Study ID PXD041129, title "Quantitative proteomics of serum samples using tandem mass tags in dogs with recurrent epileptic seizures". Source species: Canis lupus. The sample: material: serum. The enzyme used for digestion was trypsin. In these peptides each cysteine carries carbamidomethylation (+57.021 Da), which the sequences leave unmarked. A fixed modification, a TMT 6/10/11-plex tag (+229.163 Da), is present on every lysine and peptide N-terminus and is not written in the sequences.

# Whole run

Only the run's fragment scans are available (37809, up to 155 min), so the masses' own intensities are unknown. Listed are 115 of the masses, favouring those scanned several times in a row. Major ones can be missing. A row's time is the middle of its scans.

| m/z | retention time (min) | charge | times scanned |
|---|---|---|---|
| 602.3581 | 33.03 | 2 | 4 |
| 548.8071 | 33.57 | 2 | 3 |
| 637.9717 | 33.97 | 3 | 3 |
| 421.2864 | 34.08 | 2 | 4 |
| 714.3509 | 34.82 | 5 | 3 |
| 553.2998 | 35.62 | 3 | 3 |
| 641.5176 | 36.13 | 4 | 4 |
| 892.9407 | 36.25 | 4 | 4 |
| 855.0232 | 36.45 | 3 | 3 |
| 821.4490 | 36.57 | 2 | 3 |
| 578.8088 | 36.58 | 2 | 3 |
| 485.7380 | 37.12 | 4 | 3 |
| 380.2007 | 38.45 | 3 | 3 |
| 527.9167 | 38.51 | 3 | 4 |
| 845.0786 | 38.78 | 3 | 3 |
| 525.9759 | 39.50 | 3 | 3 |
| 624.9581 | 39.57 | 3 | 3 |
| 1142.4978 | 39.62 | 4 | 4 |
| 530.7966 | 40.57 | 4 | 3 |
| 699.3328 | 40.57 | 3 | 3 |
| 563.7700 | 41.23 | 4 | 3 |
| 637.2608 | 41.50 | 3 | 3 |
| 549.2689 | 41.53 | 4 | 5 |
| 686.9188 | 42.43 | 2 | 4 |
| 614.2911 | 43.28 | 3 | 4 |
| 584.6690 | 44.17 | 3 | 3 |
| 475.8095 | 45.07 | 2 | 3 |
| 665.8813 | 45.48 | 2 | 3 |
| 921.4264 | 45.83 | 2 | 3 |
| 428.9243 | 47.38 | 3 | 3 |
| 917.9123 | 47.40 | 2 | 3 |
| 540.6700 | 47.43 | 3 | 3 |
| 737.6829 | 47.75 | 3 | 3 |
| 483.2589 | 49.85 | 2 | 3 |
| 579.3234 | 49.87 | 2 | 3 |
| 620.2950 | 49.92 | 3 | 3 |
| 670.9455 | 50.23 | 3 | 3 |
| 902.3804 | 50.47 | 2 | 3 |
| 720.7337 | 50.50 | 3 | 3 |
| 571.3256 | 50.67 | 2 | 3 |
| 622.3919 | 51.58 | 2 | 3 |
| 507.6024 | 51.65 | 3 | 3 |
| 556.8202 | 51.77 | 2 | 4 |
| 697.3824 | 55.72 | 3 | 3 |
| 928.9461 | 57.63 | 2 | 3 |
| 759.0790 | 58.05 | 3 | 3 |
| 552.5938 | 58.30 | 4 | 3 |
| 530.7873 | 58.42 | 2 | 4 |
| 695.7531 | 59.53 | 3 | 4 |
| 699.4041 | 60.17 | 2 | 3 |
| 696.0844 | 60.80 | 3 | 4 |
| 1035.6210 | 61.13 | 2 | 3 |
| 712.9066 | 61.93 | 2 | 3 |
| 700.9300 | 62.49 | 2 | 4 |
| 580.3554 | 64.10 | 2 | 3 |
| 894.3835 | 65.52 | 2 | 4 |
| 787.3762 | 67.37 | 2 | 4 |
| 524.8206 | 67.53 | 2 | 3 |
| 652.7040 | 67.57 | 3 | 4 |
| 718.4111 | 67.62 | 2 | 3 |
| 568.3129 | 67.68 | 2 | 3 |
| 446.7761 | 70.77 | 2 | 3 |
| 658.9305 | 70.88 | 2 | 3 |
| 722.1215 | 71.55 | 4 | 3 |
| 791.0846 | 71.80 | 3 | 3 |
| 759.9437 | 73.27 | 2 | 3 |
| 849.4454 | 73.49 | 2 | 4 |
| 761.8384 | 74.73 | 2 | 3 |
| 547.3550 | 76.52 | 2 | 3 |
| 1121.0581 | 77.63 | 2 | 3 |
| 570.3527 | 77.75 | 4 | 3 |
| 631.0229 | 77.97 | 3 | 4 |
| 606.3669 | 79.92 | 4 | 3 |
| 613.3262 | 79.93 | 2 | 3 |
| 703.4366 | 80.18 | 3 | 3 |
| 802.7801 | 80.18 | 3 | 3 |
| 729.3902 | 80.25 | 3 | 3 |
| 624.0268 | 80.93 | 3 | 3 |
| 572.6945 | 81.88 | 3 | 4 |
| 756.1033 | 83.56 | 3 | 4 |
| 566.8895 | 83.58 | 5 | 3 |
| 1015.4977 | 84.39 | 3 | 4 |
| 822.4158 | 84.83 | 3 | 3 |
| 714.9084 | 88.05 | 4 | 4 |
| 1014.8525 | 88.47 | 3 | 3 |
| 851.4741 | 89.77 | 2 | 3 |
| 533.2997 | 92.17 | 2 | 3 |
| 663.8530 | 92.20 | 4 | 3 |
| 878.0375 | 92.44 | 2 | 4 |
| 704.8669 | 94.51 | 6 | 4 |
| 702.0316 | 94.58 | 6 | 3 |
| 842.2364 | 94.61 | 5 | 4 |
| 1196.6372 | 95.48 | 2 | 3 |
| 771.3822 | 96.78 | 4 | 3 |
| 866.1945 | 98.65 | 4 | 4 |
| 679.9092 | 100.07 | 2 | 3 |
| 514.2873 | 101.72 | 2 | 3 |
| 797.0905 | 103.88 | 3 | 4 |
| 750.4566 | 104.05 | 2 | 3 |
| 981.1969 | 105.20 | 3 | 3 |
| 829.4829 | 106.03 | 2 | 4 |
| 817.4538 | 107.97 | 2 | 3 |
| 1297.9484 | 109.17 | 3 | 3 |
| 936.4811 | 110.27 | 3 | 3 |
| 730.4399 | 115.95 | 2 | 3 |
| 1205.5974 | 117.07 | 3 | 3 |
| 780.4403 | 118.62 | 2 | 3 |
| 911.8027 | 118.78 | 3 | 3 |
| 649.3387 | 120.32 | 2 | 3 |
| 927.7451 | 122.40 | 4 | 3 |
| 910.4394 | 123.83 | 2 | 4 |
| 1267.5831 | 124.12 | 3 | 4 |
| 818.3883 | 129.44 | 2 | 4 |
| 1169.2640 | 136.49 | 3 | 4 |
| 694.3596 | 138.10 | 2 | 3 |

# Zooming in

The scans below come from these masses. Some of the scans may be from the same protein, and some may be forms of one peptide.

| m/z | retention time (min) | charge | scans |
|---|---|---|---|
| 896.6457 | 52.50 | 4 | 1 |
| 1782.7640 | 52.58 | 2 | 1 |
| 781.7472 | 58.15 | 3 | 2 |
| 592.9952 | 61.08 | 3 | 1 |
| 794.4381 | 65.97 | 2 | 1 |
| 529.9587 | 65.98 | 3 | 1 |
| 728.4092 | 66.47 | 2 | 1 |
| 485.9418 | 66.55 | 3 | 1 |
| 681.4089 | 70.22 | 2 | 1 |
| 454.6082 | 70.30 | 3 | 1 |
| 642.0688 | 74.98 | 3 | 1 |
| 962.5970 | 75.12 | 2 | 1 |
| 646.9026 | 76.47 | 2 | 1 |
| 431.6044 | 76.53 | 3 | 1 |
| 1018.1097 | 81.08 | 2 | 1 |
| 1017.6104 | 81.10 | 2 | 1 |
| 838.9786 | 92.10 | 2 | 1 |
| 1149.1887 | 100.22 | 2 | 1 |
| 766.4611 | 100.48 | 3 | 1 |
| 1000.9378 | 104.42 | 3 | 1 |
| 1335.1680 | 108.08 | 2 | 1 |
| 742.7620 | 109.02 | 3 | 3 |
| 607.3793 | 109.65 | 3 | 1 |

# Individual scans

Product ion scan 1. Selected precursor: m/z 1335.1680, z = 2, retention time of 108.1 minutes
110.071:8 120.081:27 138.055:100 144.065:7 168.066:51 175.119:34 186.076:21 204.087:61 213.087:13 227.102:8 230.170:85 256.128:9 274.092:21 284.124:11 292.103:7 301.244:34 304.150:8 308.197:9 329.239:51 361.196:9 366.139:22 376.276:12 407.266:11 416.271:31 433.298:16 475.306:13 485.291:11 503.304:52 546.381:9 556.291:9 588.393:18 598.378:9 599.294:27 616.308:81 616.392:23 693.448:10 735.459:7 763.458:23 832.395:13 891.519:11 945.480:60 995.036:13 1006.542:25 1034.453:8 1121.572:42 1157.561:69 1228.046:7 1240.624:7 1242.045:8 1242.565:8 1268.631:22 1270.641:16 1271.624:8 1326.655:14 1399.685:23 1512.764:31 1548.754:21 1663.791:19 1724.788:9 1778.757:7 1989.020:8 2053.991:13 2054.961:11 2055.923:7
Fragment assignments:
- imm(F), 120.081
- y1, 175.119
- internal PD, 213.087
- internal EP, 227.102
- intact tag, 230.170
- internal PGT, 256.128
- internal EPG, 284.124
- a1, 301.244
- b1, 329.239
- y2, 361.196
- b2, 416.271
- a3, 475.306
- b3-H2O, 485.291
- b3, 503.304
- a4, 588.393
- b4-H2O, 598.378
- y5-NH3, 599.294
- b4, 616.392
- a5, 735.459
- b5, 763.458
- y7, 832.395
- b6, 891.519
- y8, 945.480
- b7, 1006.542
- b8, 1121.572
- y10, 1157.561
- b9, 1268.631
- y11, 1270.641
- parent-NH3++, 1326.655
- b10, 1399.685
- b11, 1512.764
- y13, 1548.754
- y14, 1663.791
- b16, 2053.991
Hits:
1. VSSIFQDDFMIPDISEPGTWR, good
From: C4a anaphylatoxin (LOC481722, A0A8P0PB17)

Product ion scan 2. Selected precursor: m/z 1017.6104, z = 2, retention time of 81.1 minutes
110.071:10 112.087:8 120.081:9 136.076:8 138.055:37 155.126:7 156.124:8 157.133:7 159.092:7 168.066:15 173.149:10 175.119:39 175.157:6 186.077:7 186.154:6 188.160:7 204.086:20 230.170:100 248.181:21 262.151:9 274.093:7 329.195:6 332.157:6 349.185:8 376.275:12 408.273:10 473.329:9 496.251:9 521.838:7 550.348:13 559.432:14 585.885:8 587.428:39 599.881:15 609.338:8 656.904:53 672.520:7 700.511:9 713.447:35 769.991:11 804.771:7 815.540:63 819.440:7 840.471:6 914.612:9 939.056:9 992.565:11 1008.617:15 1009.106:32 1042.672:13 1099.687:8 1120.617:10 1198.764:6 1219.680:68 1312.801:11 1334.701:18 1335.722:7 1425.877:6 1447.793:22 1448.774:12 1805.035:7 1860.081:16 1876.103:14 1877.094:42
Fragment assignments:
- imm(R-NH3), 112.087
- imm(F), 120.081
- y1, 175.119
- intact tag, 230.170
- y2, 262.151
- y3-NH3, 332.157
- y3, 349.185
- y4, 496.251
- a1, 559.432
- b1, 587.428
- b7++, 599.881
- y5, 609.338
- b8++, 656.904
- a2, 672.520
- b2, 700.511
- b9++, 713.447
- b10++, 769.991
- b3, 815.540
- y7-NH3, 819.440
- b4, 914.612
- y9, 992.565
- parent-H2O++, 1008.617
- parent-NH3++, 1009.106
- b5, 1042.672
- b6, 1099.687
- y10, 1120.617
- b7, 1198.764
- y11, 1219.680
- b8, 1312.801
- y12, 1334.701
- b9, 1425.877
- y13, 1447.793
- b13, 1860.081
Hits:
1. KIDVQGVNLLFSSR, firm
From: C4a anaphylatoxin (LOC481722, A0A8P0PB17)

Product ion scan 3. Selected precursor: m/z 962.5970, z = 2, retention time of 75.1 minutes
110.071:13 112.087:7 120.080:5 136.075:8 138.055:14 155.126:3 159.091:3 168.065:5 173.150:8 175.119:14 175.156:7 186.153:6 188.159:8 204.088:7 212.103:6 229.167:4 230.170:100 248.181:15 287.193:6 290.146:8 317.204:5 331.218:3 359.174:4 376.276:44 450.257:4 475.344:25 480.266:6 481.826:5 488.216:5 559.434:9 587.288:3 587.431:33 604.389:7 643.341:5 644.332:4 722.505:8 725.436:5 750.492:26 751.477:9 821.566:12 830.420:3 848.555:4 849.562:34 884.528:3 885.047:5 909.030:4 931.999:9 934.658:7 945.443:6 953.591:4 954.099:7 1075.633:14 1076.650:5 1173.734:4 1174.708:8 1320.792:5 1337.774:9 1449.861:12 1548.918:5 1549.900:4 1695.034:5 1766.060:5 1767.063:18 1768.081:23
Fragment assignments:
- imm(F), 120.080
- imm(Y), 136.075
- internal PN, 212.103
- intact tag, 230.170
- internal PNF, 359.174
- y1, 376.276
- y2, 475.344
- internal PNFE, 488.216
- a1, 559.434
- b1, 587.431
- y3, 604.389
- a2, 722.505
- b8++, 725.436
- b2, 750.492
- a3, 821.566
- b3, 849.562
- parent-H2O++, 953.591
- parent-NH3++, 954.099
- y7, 1075.633
- b6, 1173.734
- y8, 1174.708
- b7, 1320.792
- y9, 1337.774
- b8, 1449.861
- b9, 1548.918
Hits:
1. KYVLPNFEVK, firm
From: C4a anaphylatoxin (LOC481722, A0A8P0PB17)

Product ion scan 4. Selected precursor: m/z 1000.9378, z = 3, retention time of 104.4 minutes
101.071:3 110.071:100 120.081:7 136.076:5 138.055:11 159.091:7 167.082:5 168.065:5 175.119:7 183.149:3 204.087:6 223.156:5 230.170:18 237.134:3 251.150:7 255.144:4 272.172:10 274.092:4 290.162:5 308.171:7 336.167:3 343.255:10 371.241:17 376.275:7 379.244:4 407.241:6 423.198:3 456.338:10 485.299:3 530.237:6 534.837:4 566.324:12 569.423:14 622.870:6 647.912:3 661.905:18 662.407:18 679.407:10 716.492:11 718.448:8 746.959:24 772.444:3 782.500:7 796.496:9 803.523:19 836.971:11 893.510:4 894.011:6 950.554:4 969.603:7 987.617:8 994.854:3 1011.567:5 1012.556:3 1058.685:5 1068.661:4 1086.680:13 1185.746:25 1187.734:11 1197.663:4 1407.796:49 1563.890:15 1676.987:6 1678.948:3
Fragment assignments:
- imm(Q), 101.071
- imm(H), 110.071
- imm(F), 120.081
- y1, 175.119
- internal HL-CO, 223.156
- intact tag, 230.170
- internal VH, 237.134
- internal HL, 251.150
- y2-NH3, 255.144
- y2, 272.172
- internal HLG, 308.171
- b1, 343.255
- y3, 371.241
- internal VHLG, 407.241
- b2, 456.338
- b3, 569.423
- b10++, 661.905
- b10++ isotope, 662.407
- b4, 716.492
- b11++, 718.448
- b12++, 746.959
- b13++, 796.496
- b5, 803.523
- b7-H2O, 969.603
- b7, 987.617
- y9, 1011.567
- a8, 1058.685
- b8-H2O, 1068.661
- b8, 1086.680
- b9, 1185.746
- y11, 1197.663
- y13, 1407.796
- y15, 1563.890
- y16, 1676.987
Hits:
1. LLLFSPSVVHLGVPLSVGVQLQDVPR as its M+2 isotope, good
From: C4a anaphylatoxin (LOC481722, A0A8P0PB17)

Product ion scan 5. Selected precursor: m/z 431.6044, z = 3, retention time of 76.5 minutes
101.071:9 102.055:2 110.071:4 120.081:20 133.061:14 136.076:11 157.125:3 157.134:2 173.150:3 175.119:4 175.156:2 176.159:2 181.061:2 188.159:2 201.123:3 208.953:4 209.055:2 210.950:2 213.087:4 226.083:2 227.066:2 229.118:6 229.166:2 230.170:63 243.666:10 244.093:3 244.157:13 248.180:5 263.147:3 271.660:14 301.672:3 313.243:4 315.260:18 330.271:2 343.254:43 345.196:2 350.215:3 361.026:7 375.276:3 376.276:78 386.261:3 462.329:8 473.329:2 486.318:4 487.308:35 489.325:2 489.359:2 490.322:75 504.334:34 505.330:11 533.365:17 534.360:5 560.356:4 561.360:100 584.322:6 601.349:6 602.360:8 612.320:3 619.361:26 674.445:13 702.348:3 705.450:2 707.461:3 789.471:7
Fragment assignments:
- imm(Q), 101.071
- imm(F), 120.081
- internal LD-CO, 201.123
- internal LD, 229.118
- intact tag, 230.170
- internal DQ, 244.093
- y2-NH3++, 244.157
- y3-NH3++, 301.672
- a1, 315.260
- b1, 343.254
- y1, 376.276
- a2, 462.329
- y2-NH3, 487.308
- b2, 490.322
- y2, 504.334
- a3, 533.365
- b3, 561.360
- y3-H2O, 601.349
- y3, 619.361
- b4, 674.445
- b5, 789.471
Hits:
1. IFALDQK, firm
From: C4a anaphylatoxin (LOC481722, A0A8P0PB17)

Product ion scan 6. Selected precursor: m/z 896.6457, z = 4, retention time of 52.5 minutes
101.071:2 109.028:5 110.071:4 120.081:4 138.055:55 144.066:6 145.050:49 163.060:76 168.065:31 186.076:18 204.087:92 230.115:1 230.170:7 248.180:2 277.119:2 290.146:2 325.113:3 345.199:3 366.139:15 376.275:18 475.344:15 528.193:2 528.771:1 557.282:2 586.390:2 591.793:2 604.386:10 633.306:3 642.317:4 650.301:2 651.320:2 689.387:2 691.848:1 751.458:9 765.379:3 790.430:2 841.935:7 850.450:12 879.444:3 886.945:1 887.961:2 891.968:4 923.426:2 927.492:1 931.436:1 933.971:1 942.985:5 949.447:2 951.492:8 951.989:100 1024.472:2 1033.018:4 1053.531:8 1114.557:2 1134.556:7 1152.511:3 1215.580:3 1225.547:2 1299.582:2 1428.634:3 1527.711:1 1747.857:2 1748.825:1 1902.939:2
Fragment assignments:
- imm(Q), 101.071
- imm(F), 120.081
- ox HexNAc fragment, 138.055
- ox HexNAc fragment, 144.066
- ox HexNAc-2H2O, 168.065
- ox HexNAc-H2O, 186.076
- ox HexNAc, 204.087
- internal TQ, 230.115
- intact tag, 230.170
- internal FE, 277.119
- b1, 345.199
- ox HexHexNAc, 366.139
- y1, 376.275
- y2, 475.344
- ox Hex2HexNAc, 528.193
- y3, 604.386
- b4, 633.306
- y4, 751.458
- Y0++, 850.450
- b7-H2O, 931.436
- b7, 949.447
- Y1++, 951.989
- Y2++, 1053.531
- Y3++, 1134.556
- Y4++, 1215.580
- b9, 1225.547
Hits:
1. DSNSSTQFEVK plus an N-glycan near 1882 Da; its composition is open, taking the precursor as the M+2 isotope peak, good
From: C4a anaphylatoxin (LOC481722, A0A8P0PB17)

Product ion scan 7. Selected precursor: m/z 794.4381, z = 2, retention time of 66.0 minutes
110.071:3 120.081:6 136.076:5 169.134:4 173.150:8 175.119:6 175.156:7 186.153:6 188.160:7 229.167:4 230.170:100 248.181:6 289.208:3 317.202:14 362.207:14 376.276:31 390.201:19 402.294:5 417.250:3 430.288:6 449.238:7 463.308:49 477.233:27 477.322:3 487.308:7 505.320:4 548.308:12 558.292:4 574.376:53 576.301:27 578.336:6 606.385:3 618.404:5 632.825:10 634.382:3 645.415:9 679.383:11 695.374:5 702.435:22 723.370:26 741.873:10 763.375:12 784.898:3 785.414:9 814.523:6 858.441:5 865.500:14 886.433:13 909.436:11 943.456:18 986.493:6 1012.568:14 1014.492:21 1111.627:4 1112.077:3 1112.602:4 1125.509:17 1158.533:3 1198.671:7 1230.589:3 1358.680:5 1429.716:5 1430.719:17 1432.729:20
Fragment assignments:
- imm(F), 120.081
- imm(Y), 136.076
- intact tag, 230.170
- a1, 362.207
- y1, 376.276
- b1, 390.201
- a2, 449.238
- b2, 477.233
- y2, 477.322
- a3, 548.308
- b3-H2O, 558.292
- y3, 574.376
- b3, 576.301
- y4, 645.415
- a4, 695.374
- y5, 702.435
- b4, 723.370
- a5, 858.441
- y6, 865.500
- b5, 886.433
- b6, 943.456
- a7, 986.493
- y7, 1012.568
- b7, 1014.492
- y8, 1111.627
- y9, 1198.671
Hits:
1. CSVFYGAPTK, firm
From: a variant or close relative of C4a anaphylatoxin (LOC481722, A0A8P0PB17)

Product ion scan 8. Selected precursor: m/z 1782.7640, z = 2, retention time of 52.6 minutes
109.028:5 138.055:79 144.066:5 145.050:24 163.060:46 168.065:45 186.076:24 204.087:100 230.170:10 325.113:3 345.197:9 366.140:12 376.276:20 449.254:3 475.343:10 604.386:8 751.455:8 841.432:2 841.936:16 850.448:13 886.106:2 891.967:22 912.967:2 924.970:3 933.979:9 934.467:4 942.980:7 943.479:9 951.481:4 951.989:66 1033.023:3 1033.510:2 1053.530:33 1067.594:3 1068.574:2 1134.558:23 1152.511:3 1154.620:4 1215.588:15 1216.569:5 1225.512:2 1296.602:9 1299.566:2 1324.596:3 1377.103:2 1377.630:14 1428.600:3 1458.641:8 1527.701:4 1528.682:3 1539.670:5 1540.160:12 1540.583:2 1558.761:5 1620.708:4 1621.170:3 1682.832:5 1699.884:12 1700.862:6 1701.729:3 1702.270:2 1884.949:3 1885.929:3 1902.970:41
Fragment assignments:
- ox HexNAc fragment, 138.055
- ox HexNAc fragment, 144.066
- ox HexNAc-2H2O, 168.065
- ox HexNAc-H2O, 186.076
- ox HexNAc, 204.087
- intact tag, 230.170
- b1, 345.197
- ox HexHexNAc, 366.140
- y1, 376.276
- y2, 475.343
- y3, 604.386
- y4, 751.455
- Y0++, 850.448
- Y1++, 951.989
- Y2++, 1053.530
- y7, 1067.594
- Y3++, 1134.558
- y8, 1154.620
- Y4++, 1215.588
- Y5++, 1296.602
- Y0, 1699.884
- Y1, 1902.970
Hits:
1. DSN[+1864.6342]SSTQFEVK, good
From: C4a anaphylatoxin (LOC481722, A0A8P0PB17)

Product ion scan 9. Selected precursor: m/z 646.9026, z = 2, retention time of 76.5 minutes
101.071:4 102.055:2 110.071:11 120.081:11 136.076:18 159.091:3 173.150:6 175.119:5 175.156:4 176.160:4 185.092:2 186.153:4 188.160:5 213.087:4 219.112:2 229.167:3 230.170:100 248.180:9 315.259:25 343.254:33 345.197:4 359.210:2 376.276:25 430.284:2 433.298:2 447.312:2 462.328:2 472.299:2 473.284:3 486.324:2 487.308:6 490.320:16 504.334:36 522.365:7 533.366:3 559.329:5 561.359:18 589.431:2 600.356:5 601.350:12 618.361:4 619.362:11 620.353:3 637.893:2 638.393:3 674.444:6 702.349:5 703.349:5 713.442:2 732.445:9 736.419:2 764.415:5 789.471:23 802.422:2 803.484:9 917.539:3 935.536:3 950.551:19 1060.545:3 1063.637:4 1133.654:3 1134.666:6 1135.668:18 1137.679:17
Same neutral mass as scan 5, at another charge and at about the same time. The peaks in common include scan 5's b1, b2, b3, b4, b5, y1, y2 and y3.
Fragment assignments:
- imm(Q), 101.071
- imm(F), 120.081
- internal FA, 219.112
- intact tag, 230.170
- a1, 315.259
- b1, 343.254
- y1, 376.276
- a2, 462.328
- y2-H2O, 486.324
- y2-NH3, 487.308
- b2, 490.320
- y2, 504.334
- a3, 533.366
- b3, 561.359
- y3-H2O, 601.350
- y3, 619.362
- parent-H2O++, 637.893
- parent-NH3++, 638.393
- b4, 674.444
- y4, 732.445
- b5, 789.471
- y5, 803.484
- y6, 950.551
Hits:
1. IFALDQK, firm
From: C4a anaphylatoxin (LOC481722, A0A8P0PB17)

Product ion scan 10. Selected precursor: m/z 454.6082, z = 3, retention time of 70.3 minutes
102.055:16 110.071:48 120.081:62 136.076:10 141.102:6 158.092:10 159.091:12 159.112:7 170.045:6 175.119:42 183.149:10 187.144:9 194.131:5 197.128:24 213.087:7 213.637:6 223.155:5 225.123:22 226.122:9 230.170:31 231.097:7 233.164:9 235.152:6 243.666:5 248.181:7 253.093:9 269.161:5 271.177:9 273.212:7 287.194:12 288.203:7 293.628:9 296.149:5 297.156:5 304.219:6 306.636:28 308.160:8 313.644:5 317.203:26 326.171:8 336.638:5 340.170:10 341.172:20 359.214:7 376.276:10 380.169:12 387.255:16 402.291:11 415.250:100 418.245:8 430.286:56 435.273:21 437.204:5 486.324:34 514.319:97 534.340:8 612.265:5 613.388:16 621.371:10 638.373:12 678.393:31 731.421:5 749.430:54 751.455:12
Fragment assignments:
- imm(F), 120.081
- y1-NH3, 158.092
- y1, 175.119
- intact tag, 230.170
- y2-NH3, 271.177
- b1, 287.194
- y2, 288.203
- y10+++, 359.214
- a2, 387.255
- b2, 415.250
- y3-NH3, 418.245
- y3, 435.273
- a3, 486.324
- b3, 514.319
- y4, 534.340
- b4, 613.388
- y5, 621.371
- y6, 678.393
- y7-H2O, 731.421
- y7, 749.430
Hits:
1. GQVVAGSVFLR, firm
From: C4a anaphylatoxin (LOC481722, A0A8P0PB17)

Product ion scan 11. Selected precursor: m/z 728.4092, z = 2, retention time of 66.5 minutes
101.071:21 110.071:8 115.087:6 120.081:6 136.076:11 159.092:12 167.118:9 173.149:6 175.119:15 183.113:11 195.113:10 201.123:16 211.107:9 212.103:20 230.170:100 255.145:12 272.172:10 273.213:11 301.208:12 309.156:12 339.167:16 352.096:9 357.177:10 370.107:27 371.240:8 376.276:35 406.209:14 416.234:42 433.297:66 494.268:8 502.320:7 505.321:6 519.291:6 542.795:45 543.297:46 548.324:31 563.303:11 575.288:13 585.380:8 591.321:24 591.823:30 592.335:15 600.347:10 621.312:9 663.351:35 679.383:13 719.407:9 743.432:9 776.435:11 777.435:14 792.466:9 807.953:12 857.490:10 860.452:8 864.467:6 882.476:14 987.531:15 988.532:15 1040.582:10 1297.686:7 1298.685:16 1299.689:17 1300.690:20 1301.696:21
Fragment assignments:
- imm(F), 120.081
- intact tag, 230.170
- a1, 273.213
- b1, 301.208
- y1, 376.276
- b2, 416.234
- y2, 505.321
- b3, 563.303
- y4, 679.383
- parent-H2O++, 719.407
- b5, 777.435
- y5, 792.466
- b6, 864.467
- y7, 1040.582
Hits:
1. ADFTLSSEK, firm
From: C4a anaphylatoxin (LOC481722, A0A8P0PB17)

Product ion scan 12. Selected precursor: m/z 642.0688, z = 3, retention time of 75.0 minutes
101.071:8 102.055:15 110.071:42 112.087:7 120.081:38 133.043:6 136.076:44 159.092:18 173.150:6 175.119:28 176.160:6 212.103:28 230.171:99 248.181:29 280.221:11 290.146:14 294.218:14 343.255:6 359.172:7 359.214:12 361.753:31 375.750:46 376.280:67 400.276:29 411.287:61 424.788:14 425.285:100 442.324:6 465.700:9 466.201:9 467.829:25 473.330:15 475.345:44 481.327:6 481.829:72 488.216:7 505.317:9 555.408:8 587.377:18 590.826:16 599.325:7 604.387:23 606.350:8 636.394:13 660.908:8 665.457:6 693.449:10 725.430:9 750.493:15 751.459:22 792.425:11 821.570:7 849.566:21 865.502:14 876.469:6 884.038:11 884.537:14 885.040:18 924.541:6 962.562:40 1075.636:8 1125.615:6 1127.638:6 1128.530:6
The same neutral mass as scan 3, at another charge and at about the same time. The peaks in common include scan 3's b2, b3, b8++, y1, y2, y3 and y7.
Fragment assignments:
- imm(E), 102.055
- imm(F), 120.081
- imm(Y), 136.076
- internal PN, 212.103
- intact tag, 230.171
- b1++, 294.218
- internal PNF, 359.172
- y7+++, 359.214
- b2++, 375.750
- y1, 376.280
- b3++, 425.285
- y2, 475.345
- b4++, 481.829
- internal PNFE, 488.216
- b6++, 587.377
- y3, 604.387
- parent-NH3+++, 636.394
- b7++, 660.908
- b8++, 725.430
- b2, 750.493
- y4, 751.459
- a3, 821.570
- b3, 849.566
- y5, 865.502
- y6, 962.562
- y7, 1075.636
Hits:
1. KYVLPNFEVK, firm
From: C4a anaphylatoxin (LOC481722, A0A8P0PB17)

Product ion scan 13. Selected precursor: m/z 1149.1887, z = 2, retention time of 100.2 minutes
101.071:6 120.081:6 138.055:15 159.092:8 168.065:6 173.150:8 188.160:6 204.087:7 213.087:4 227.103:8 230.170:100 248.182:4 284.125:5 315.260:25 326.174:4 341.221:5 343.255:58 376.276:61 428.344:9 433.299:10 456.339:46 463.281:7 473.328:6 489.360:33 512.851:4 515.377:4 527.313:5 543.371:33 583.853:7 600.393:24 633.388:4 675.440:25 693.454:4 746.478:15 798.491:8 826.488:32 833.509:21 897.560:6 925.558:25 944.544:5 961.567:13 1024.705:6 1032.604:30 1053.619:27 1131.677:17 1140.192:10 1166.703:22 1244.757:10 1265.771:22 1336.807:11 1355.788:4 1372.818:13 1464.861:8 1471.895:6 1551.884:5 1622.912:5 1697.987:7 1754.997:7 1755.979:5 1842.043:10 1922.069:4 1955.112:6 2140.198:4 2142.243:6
Fragment assignments:
- imm(Q), 101.071
- imm(W), 159.092
- internal PE, 227.103
- intact tag, 230.170
- internal GPE, 284.125
- a1, 315.260
- internal PEV, 326.174
- internal VQL, 341.221
- b1, 343.255
- y1, 376.276
- a2, 428.344
- b2, 456.339
- y2, 489.360
- a3, 515.377
- b3, 543.371
- b4, 600.393
- y3, 675.440
- y4, 746.478
- a6, 798.491
- b6, 826.488
- y5, 833.509
- a7, 897.560
- b7, 925.558
- y6-NH3, 944.544
- y6, 961.567
- y7, 1032.604
- b8, 1053.619
- y8, 1131.677
- parent-H2O++, 1140.192
- b9, 1166.703
- y9, 1244.757
- b10, 1265.771
- b11, 1336.807
- y10-NH3, 1355.788
- y10, 1372.818
- b12, 1464.861
- y11, 1471.895
- b13, 1551.884
- y13, 1697.987
- y14, 1754.997
- y15, 1842.043
- y16, 1955.112
Hits:
1. LLSGPEVQLVAQSAWLK, firm
From: C4a anaphylatoxin (LOC481722, A0A8P0PB17)

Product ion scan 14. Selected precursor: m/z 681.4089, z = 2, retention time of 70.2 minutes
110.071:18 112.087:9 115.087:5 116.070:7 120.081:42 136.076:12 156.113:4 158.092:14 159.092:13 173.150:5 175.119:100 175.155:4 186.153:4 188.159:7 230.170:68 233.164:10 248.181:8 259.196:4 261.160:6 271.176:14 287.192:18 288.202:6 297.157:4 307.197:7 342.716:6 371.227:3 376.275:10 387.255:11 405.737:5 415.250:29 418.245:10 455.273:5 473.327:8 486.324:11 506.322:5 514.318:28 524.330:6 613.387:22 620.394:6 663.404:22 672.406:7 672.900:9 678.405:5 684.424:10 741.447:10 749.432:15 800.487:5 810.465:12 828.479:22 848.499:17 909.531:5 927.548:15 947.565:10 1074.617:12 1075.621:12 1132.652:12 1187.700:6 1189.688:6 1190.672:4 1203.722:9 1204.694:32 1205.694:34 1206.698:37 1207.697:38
Same neutral mass as scan 10, at another charge and at about the same time. Recurring here: scan 10's b1, b2, b3, b4, y1, y2 and y7.
Fragment assignments:
- imm(R-NH3), 112.087
- imm(F), 120.081
- y1-NH3, 158.092
- y1, 175.119
- intact tag, 230.170
- internal FL-CO, 233.164
- a1, 259.196
- internal FL, 261.160
- y2-NH3, 271.176
- b1, 287.192
- y2, 288.202
- a2, 387.255
- b2, 415.250
- y3-NH3, 418.245
- a3, 486.324
- b3, 514.318
- b4, 613.387
- parent-H2O++, 672.406
- parent-NH3++, 672.900
- b5, 684.424
- b6, 741.447
- y7, 749.432
- a7, 800.487
- b7-H2O, 810.465
- b7, 828.479
- y8, 848.499
- b8-H2O, 909.531
- b8, 927.548
- y9, 947.565
- b9, 1074.617
- y10, 1075.621
- b10, 1187.700
Hits:
1. GQVVAGSVFLR, firm
From: C4a anaphylatoxin (LOC481722, A0A8P0PB17)

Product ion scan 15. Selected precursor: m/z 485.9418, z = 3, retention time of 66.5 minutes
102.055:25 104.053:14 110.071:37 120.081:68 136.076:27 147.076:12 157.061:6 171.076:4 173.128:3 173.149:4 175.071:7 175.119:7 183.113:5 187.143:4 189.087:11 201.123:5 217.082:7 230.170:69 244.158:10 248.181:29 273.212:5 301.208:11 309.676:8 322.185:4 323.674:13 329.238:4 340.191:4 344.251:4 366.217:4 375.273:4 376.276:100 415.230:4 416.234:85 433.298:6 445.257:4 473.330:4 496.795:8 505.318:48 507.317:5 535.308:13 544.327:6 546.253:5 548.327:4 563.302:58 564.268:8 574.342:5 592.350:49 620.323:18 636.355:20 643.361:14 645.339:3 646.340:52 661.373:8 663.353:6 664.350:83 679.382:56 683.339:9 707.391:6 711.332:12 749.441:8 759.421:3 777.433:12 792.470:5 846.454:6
Same neutral mass as scan 11, at another charge and at about the same time. Shared peaks include scan 11's b1, b2, b3, b5, y1, y2, y4 and y5.
Fragment assignments:
- imm(E), 102.055
- imm(F), 120.081
- internal SS-CO, 147.076
- internal SS-H2O, 157.061
- internal LS-CO, 173.128
- internal SS, 175.071
- internal LS-H2O, 183.113
- internal SE-CO, 189.087
- internal LS, 201.123
- internal SE, 217.082
- intact tag, 230.170
- y2-H2O++, 244.158
- a1, 273.212
- b1, 301.208
- y4++, 340.191
- y1, 376.276
- b2, 416.234
- y2, 505.318
- a3, 535.308
- b3, 563.302
- y3-H2O, 574.342
- y3, 592.350
- a4, 636.355
- b4-H2O, 646.340
- y4-H2O, 661.373
- b4, 664.350
- y4, 679.382
- a5, 749.441
- b5-H2O, 759.421
- b5, 777.433
- y5, 792.470
- b6-H2O, 846.454
Hits:
1. ADFTLSSEK, firm
From: C4a anaphylatoxin (LOC481722, A0A8P0PB17)

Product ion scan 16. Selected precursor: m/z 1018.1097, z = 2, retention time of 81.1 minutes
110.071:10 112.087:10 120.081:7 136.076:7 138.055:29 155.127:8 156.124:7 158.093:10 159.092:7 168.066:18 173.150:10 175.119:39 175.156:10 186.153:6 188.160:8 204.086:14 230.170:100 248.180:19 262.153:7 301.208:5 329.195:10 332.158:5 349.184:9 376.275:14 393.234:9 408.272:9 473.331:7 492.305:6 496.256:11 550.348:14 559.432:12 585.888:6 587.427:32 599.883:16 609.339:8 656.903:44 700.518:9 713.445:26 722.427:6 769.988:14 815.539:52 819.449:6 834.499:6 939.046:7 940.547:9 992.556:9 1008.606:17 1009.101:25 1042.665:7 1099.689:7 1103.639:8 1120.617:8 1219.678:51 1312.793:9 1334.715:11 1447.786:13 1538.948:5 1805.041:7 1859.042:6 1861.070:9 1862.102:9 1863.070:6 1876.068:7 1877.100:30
Fragment assignments:
- imm(R-NH3), 112.087
- imm(F), 120.081
- y1-NH3, 158.093
- y1, 175.119
- intact tag, 230.170
- y2, 262.153
- y3-NH3, 332.158
- y3, 349.184
- y4, 496.256
- a1, 559.432
- b1, 587.427
- b7++, 599.883
- y5, 609.339
- b8++, 656.903
- b2, 700.518
- b9++, 713.445
- y6, 722.427
- b10++, 769.988
- b3, 815.539
- y7-NH3, 819.449
- y9, 992.556
- parent-H2O++, 1008.606
- parent-NH3++, 1009.101
- b5, 1042.665
- b6, 1099.689
- y10, 1120.617
- y11, 1219.678
- b8, 1312.793
- y12, 1334.715
- y13, 1447.786
- b10, 1538.948
Hits:
1. KIDVQGVNLLFSSR as its M+1 isotope, firm
From: C4a anaphylatoxin (LOC481722, A0A8P0PB17)

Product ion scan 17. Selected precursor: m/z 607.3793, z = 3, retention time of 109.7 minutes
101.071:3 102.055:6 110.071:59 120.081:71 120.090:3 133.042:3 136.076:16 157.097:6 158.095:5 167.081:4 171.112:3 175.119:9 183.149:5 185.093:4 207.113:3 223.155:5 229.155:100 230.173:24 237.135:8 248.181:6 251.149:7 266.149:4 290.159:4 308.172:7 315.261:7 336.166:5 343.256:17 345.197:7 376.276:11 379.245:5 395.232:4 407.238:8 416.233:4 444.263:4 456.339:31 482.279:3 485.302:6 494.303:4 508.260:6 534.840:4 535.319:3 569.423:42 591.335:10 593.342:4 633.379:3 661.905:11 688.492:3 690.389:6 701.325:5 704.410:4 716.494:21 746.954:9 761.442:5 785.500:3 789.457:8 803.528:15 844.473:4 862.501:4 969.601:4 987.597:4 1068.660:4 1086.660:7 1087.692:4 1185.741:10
Fragment assignments:
- imm(H), 110.071
- imm(F), 120.081
- internal GV, 157.097
- internal SP-H2O, 167.081
- internal LG, 171.112
- internal SP, 185.093
- internal HL-CO, 223.155
- y2, 229.155
- internal VH, 237.135
- internal HL, 251.149
- internal HLG, 308.172
- a1, 315.261
- b1, 343.256
- internal VHLG, 407.238
- b2, 456.339
- b3, 569.423
- b10++, 661.905
- a4, 688.492
- b4, 716.494
- b12++, 746.954
- b5-H2O, 785.500
- b5, 803.528
- b7-H2O, 969.601
- b7, 987.597
- b8-H2O, 1068.660
- b8, 1086.660
- b9, 1185.741
Hits:
1. LLLFSPSVVHLGVPL, firm
From: C4a anaphylatoxin (LOC481722, A0A8P0PB17)

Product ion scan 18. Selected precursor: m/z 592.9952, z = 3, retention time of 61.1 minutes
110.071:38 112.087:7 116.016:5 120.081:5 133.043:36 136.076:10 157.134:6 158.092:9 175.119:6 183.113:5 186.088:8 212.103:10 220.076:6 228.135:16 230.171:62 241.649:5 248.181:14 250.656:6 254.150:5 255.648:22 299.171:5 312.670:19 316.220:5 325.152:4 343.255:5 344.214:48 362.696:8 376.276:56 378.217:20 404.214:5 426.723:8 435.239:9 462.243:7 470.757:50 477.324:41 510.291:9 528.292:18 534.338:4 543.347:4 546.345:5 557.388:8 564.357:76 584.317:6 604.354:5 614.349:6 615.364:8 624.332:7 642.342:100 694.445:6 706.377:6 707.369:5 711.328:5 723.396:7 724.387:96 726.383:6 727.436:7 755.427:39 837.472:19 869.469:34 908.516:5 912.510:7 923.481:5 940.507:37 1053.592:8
Fragment assignments:
- imm(C(cam)), 133.043
- internal NA-CO, 158.092
- internal NA, 186.088
- internal NL, 228.135
- intact tag, 230.171
- internal LNA, 299.171
- a1, 316.220
- b1, 344.214
- y4++, 362.696
- y1, 376.276
- y2, 477.324
- b3-H2O, 510.291
- y3-H2O, 546.345
- y3, 564.357
- a4, 614.349
- b4-H2O, 624.332
- b4, 642.342
- y4-H2O, 706.377
- y4, 724.387
- a5, 727.436
- b5, 755.427
- y5, 837.472
- b6, 869.469
- y6, 908.516
- a7, 912.510
- b7-NH3, 923.481
- b7, 940.507
- b8, 1053.592
Hits:
1. NPSNLNALCSTK, firm
From: C4a anaphylatoxin (LOC481722, A0A8P0PB17)

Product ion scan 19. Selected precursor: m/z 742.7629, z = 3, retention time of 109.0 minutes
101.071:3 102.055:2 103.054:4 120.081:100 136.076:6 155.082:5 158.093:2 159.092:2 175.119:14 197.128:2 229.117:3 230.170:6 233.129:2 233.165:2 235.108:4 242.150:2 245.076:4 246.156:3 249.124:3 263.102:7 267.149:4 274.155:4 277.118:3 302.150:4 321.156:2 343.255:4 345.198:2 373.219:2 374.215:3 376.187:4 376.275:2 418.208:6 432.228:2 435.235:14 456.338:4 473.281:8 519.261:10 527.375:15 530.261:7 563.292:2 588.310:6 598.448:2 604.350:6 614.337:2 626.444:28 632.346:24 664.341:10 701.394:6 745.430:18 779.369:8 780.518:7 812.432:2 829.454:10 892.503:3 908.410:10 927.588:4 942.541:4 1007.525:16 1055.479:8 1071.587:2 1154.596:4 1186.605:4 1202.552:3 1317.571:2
Fragment assignments:
- imm(Q), 101.071
- imm(E), 102.055
- imm(F), 120.081
- internal PG, 155.082
- y1-NH3, 158.093
- y1, 175.119
- internal VP, 197.128
- internal LD, 229.117
- intact tag, 230.170
- internal IQ, 242.150
- internal DE, 245.076
- y2, 246.156
- internal PGF, 302.150
- b1, 343.255
- y3, 374.215
- internal FLD, 376.187
- b2, 456.338
- y4, 473.281
- b3, 527.375
- internal PGFLD, 530.261
- y5, 588.310
- a4, 598.448
- b4, 626.444
- y6, 701.394
- b6, 780.518
- y7-NH3, 812.432
- y7, 829.454
- b7, 927.588
- y8, 942.541
- y9, 1071.587
- y10, 1186.605
Hits:
1. ILAVPGFLDEIQLDVQAR, firm
From: C4a anaphylatoxin (LOC481722, A0A8P0PB17)

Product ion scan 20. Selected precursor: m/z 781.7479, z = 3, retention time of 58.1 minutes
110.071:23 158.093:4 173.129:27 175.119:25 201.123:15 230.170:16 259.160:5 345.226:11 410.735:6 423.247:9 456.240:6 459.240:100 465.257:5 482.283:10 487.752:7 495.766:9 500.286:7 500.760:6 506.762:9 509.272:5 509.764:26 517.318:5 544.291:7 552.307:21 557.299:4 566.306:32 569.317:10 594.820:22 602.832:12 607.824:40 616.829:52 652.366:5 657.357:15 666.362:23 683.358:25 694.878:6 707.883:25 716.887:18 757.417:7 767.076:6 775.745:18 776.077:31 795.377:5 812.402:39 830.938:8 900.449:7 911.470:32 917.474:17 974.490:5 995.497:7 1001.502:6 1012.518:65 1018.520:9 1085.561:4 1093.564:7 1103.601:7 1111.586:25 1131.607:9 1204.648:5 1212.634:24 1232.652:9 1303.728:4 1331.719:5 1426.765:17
Fragment assignments:
- imm(H), 110.071
- y1-NH3, 158.093
- internal TV-CO, 173.129
- y1, 175.119
- internal TV, 201.123
- intact tag, 230.170
- b2++, 259.160
- y3, 345.226
- y8++, 456.240
- b6++, 459.240
- y4-NH3, 465.257
- y4, 482.283
- b2-NH3, 500.286
- b7-H2O++, 500.760
- y9++, 506.762
- b7++, 509.764
- b2, 517.318
- b8-H2O++, 557.299
- b8++, 566.306
- y5, 569.317
- b9-H2O++, 607.824
- b9++, 616.829
- b10-H2O++, 657.357
- b10++, 666.362
- y6, 683.358
- b11-H2O++, 707.883
- b11++, 716.887
- b12-H2O++, 757.417
- parent-H2O+++, 775.745
- parent-NH3+++, 776.077
- y7-NH3, 795.377
- y7, 812.402
- b13++, 830.938
- b6-NH3, 900.449
- y8, 911.470
- b6, 917.474
- y9-NH3, 995.497
- b7-NH3, 1001.502
- y9, 1012.518
- b7, 1018.520
- y10, 1111.586
- b8, 1131.607
- y11, 1212.634
- b9, 1232.652
- a10, 1303.728
- b10, 1331.719
- y13, 1426.765
Hits:
1. MRPSTDTLTVTVENSHGLR, firm
From: C4a anaphylatoxin (LOC481722, A0A8P0PB17)

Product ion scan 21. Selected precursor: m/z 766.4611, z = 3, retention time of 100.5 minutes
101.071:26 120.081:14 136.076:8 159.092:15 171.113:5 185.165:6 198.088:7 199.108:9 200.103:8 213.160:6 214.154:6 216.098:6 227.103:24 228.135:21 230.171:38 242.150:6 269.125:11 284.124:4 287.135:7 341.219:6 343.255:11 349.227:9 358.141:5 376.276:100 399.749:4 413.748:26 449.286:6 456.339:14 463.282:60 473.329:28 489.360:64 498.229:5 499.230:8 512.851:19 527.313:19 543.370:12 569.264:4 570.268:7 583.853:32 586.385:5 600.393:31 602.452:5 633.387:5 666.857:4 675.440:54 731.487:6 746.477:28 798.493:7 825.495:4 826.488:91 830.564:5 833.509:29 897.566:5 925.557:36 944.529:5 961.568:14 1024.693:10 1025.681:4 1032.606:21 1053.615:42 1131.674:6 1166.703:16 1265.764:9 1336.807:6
Same neutral mass as scan 13, in a different charge state and at about the same time. Recurring here: scan 13's y1, y2, y3, y4, y5, y6, y7 and y8.
Fragment assignments:
- imm(Q), 101.071
- imm(W), 159.092
- internal VA, 171.113
- internal LV-CO, 185.165
- internal QS-H2O, 198.088
- internal PE-CO, 199.108
- internal AQ, 200.103
- internal LV, 213.160
- internal QL-CO, 214.154
- internal QS, 216.098
- internal PE, 227.103
- internal VQ, 228.135
- intact tag, 230.171
- internal QL, 242.150
- internal AQS-H2O, 269.125
- internal GPE, 284.124
- internal AQS, 287.135
- internal VQL, 341.219
- b1, 343.255
- y1, 376.276
- b2, 456.339
- y2, 489.360
- b3, 543.370
- b4, 600.393
- y3, 675.440
- y4, 746.477
- a6, 798.493
- b6, 826.488
- y5, 833.509
- a7, 897.566
- b7, 925.557
- y6, 961.568
- y7, 1032.606
- b8, 1053.615
- y8, 1131.674
- b9, 1166.703
- b10, 1265.764
- b11, 1336.807
Hits:
1. LLSGPEVQLVAQSAWLK, firm
From: C4a anaphylatoxin (LOC481722, A0A8P0PB17)

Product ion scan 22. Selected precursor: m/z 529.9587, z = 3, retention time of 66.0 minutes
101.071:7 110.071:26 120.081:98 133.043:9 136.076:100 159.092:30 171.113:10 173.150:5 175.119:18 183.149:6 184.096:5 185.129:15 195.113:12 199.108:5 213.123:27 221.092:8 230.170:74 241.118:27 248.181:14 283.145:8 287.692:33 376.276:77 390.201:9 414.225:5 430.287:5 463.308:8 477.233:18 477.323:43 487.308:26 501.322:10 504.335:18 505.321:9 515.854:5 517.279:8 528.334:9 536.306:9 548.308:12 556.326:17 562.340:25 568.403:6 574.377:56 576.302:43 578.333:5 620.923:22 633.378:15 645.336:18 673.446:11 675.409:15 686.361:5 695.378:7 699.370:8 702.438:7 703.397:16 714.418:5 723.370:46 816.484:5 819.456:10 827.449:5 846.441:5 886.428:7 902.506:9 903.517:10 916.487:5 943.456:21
The same neutral mass as scan 7, at another charge and at about the same time. Shared peaks include that scan's b3, b4, b5, b6, y1, y2, y3 and y5.
Fragment assignments:
- imm(F), 120.081
- imm(C(cam)), 133.043
- imm(Y), 136.076
- internal PT-CO, 171.113
- internal PT, 199.108
- internal YG, 221.092
- intact tag, 230.170
- y3++, 287.692
- y1, 376.276
- b1, 390.201
- b2, 477.233
- y2, 477.323
- a3, 548.308
- y8++, 556.326
- y3, 574.377
- b3, 576.302
- a4, 695.378
- y5, 702.438
- b4, 723.370
- b5, 886.428
- b6, 943.456
Hits:
1. CSVFYGAPTK, firm
From: a variant or close relative of C4a anaphylatoxin (LOC481722, A0A8P0PB17)

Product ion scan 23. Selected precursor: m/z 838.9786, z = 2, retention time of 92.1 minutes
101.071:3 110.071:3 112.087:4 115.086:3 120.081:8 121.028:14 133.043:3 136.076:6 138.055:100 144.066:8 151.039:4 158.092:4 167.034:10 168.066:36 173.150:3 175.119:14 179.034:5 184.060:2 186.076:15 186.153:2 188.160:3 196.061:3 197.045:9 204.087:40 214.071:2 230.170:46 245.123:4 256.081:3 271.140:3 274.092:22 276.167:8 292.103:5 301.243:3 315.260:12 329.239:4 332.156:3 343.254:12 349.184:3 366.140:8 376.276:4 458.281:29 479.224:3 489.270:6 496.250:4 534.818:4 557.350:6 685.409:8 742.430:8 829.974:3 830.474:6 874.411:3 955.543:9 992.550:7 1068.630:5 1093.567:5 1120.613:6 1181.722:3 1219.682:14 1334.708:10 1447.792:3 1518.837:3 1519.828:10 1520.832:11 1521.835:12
Relative to scan 2, this peptide measures about 357.26 Da lighter. The peaks in common include that scan's y1, y3, y4, y9, y10, y11 and y12. Moved by the same mass: scan 2's b2 to 343.254 (b1 here), b3 to 458.281 (b2 here), b4 to 557.350 (b3 here), b5 to 685.409 (b4 here), b6 to 742.430 (b5 here).
Fragment assignments:
- imm(Q), 101.071
- imm(R-NH3), 112.087
- imm(F), 120.081
- y1-NH3, 158.092
- y1, 175.119
- intact tag, 230.170
- y2-NH3, 245.123
- internal GVN, 271.140
- a1, 315.260
- y3-NH3, 332.156
- b1, 343.254
- y3, 349.184
- b2, 458.281
- y4-NH3, 479.224
- y4, 496.250
- b3, 557.350
- b4, 685.409
- b5, 742.430
- parent-H2O++, 829.974
- parent-NH3++, 830.474
- b7, 955.543
- y9, 992.550
- b8, 1068.630
- y10, 1120.613
- y11, 1219.682
- y12, 1334.708
Hits:
1. IDVQGVNLLFSSR, firm
From: C4a anaphylatoxin (LOC481722, A0A8P0PB17)

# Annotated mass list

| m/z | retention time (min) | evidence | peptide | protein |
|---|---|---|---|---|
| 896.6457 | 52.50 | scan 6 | DSNSSTQFEVK carrying about 1882 Da of N-glycan of unsettled composition, taking the precursor as the M+2 isotope peak | C4a anaphylatoxin (A0A8P0PB17) |
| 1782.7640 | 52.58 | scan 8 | DSN[+1864.6342]SSTQFEVK | C4a anaphylatoxin (A0A8P0PB17) |
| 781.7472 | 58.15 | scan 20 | MRPSTDTLTVTVENSHGLR | C4a anaphylatoxin (A0A8P0PB17) |
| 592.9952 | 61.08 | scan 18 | NPSNLNALCSTK | C4a anaphylatoxin (A0A8P0PB17) |
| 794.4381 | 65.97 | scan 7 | CSVFYGAPTK | a variant or close relative of C4a anaphylatoxin (A0A8P0PB17) |
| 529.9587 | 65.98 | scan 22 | CSVFYGAPTK | a variant or close relative of C4a anaphylatoxin (A0A8P0PB17) |
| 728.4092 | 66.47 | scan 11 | ADFTLSSEK | C4a anaphylatoxin (A0A8P0PB17) |
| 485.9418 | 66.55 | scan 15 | ADFTLSSEK | C4a anaphylatoxin (A0A8P0PB17) |
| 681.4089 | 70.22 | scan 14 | GQVVAGSVFLR | C4a anaphylatoxin (A0A8P0PB17) |
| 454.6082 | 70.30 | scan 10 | GQVVAGSVFLR | C4a anaphylatoxin (A0A8P0PB17) |
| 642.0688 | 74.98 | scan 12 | KYVLPNFEVK | C4a anaphylatoxin (A0A8P0PB17) |
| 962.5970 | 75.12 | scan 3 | KYVLPNFEVK | C4a anaphylatoxin (A0A8P0PB17) |
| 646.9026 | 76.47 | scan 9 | IFALDQK | C4a anaphylatoxin (A0A8P0PB17) |
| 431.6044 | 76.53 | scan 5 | IFALDQK | C4a anaphylatoxin (A0A8P0PB17) |
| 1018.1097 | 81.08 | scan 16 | KIDVQGVNLLFSSR as its M+1 isotope | C4a anaphylatoxin (A0A8P0PB17) |
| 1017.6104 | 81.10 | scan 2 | KIDVQGVNLLFSSR | C4a anaphylatoxin (A0A8P0PB17) |
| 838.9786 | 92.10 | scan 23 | IDVQGVNLLFSSR | C4a anaphylatoxin (A0A8P0PB17) |
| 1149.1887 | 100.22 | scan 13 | LLSGPEVQLVAQSAWLK | C4a anaphylatoxin (A0A8P0PB17) |
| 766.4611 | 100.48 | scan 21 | LLSGPEVQLVAQSAWLK | C4a anaphylatoxin (A0A8P0PB17) |
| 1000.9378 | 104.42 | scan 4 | LLLFSPSVVHLGVPLSVGVQLQDVPR as its M+2 isotope | C4a anaphylatoxin (A0A8P0PB17) |
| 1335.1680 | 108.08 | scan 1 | VSSIFQDDFMIPDISEPGTWR | C4a anaphylatoxin (A0A8P0PB17) |
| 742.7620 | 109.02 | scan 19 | ILAVPGFLDEIQLDVQAR | C4a anaphylatoxin (A0A8P0PB17) |
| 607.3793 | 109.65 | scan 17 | LLLFSPSVVHLGVPL | C4a anaphylatoxin (A0A8P0PB17) |

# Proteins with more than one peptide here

- Scans 1, 2, 3, 4, 5, 6, 7, 8, 9, 10, 11, 12, 13, 14, 15, 16, 17, 18, 19, 20, 21, 22 and 23: 15 peptides of C4a anaphylatoxin (LOC481722, A0A8P0PB17) or of its close relatives.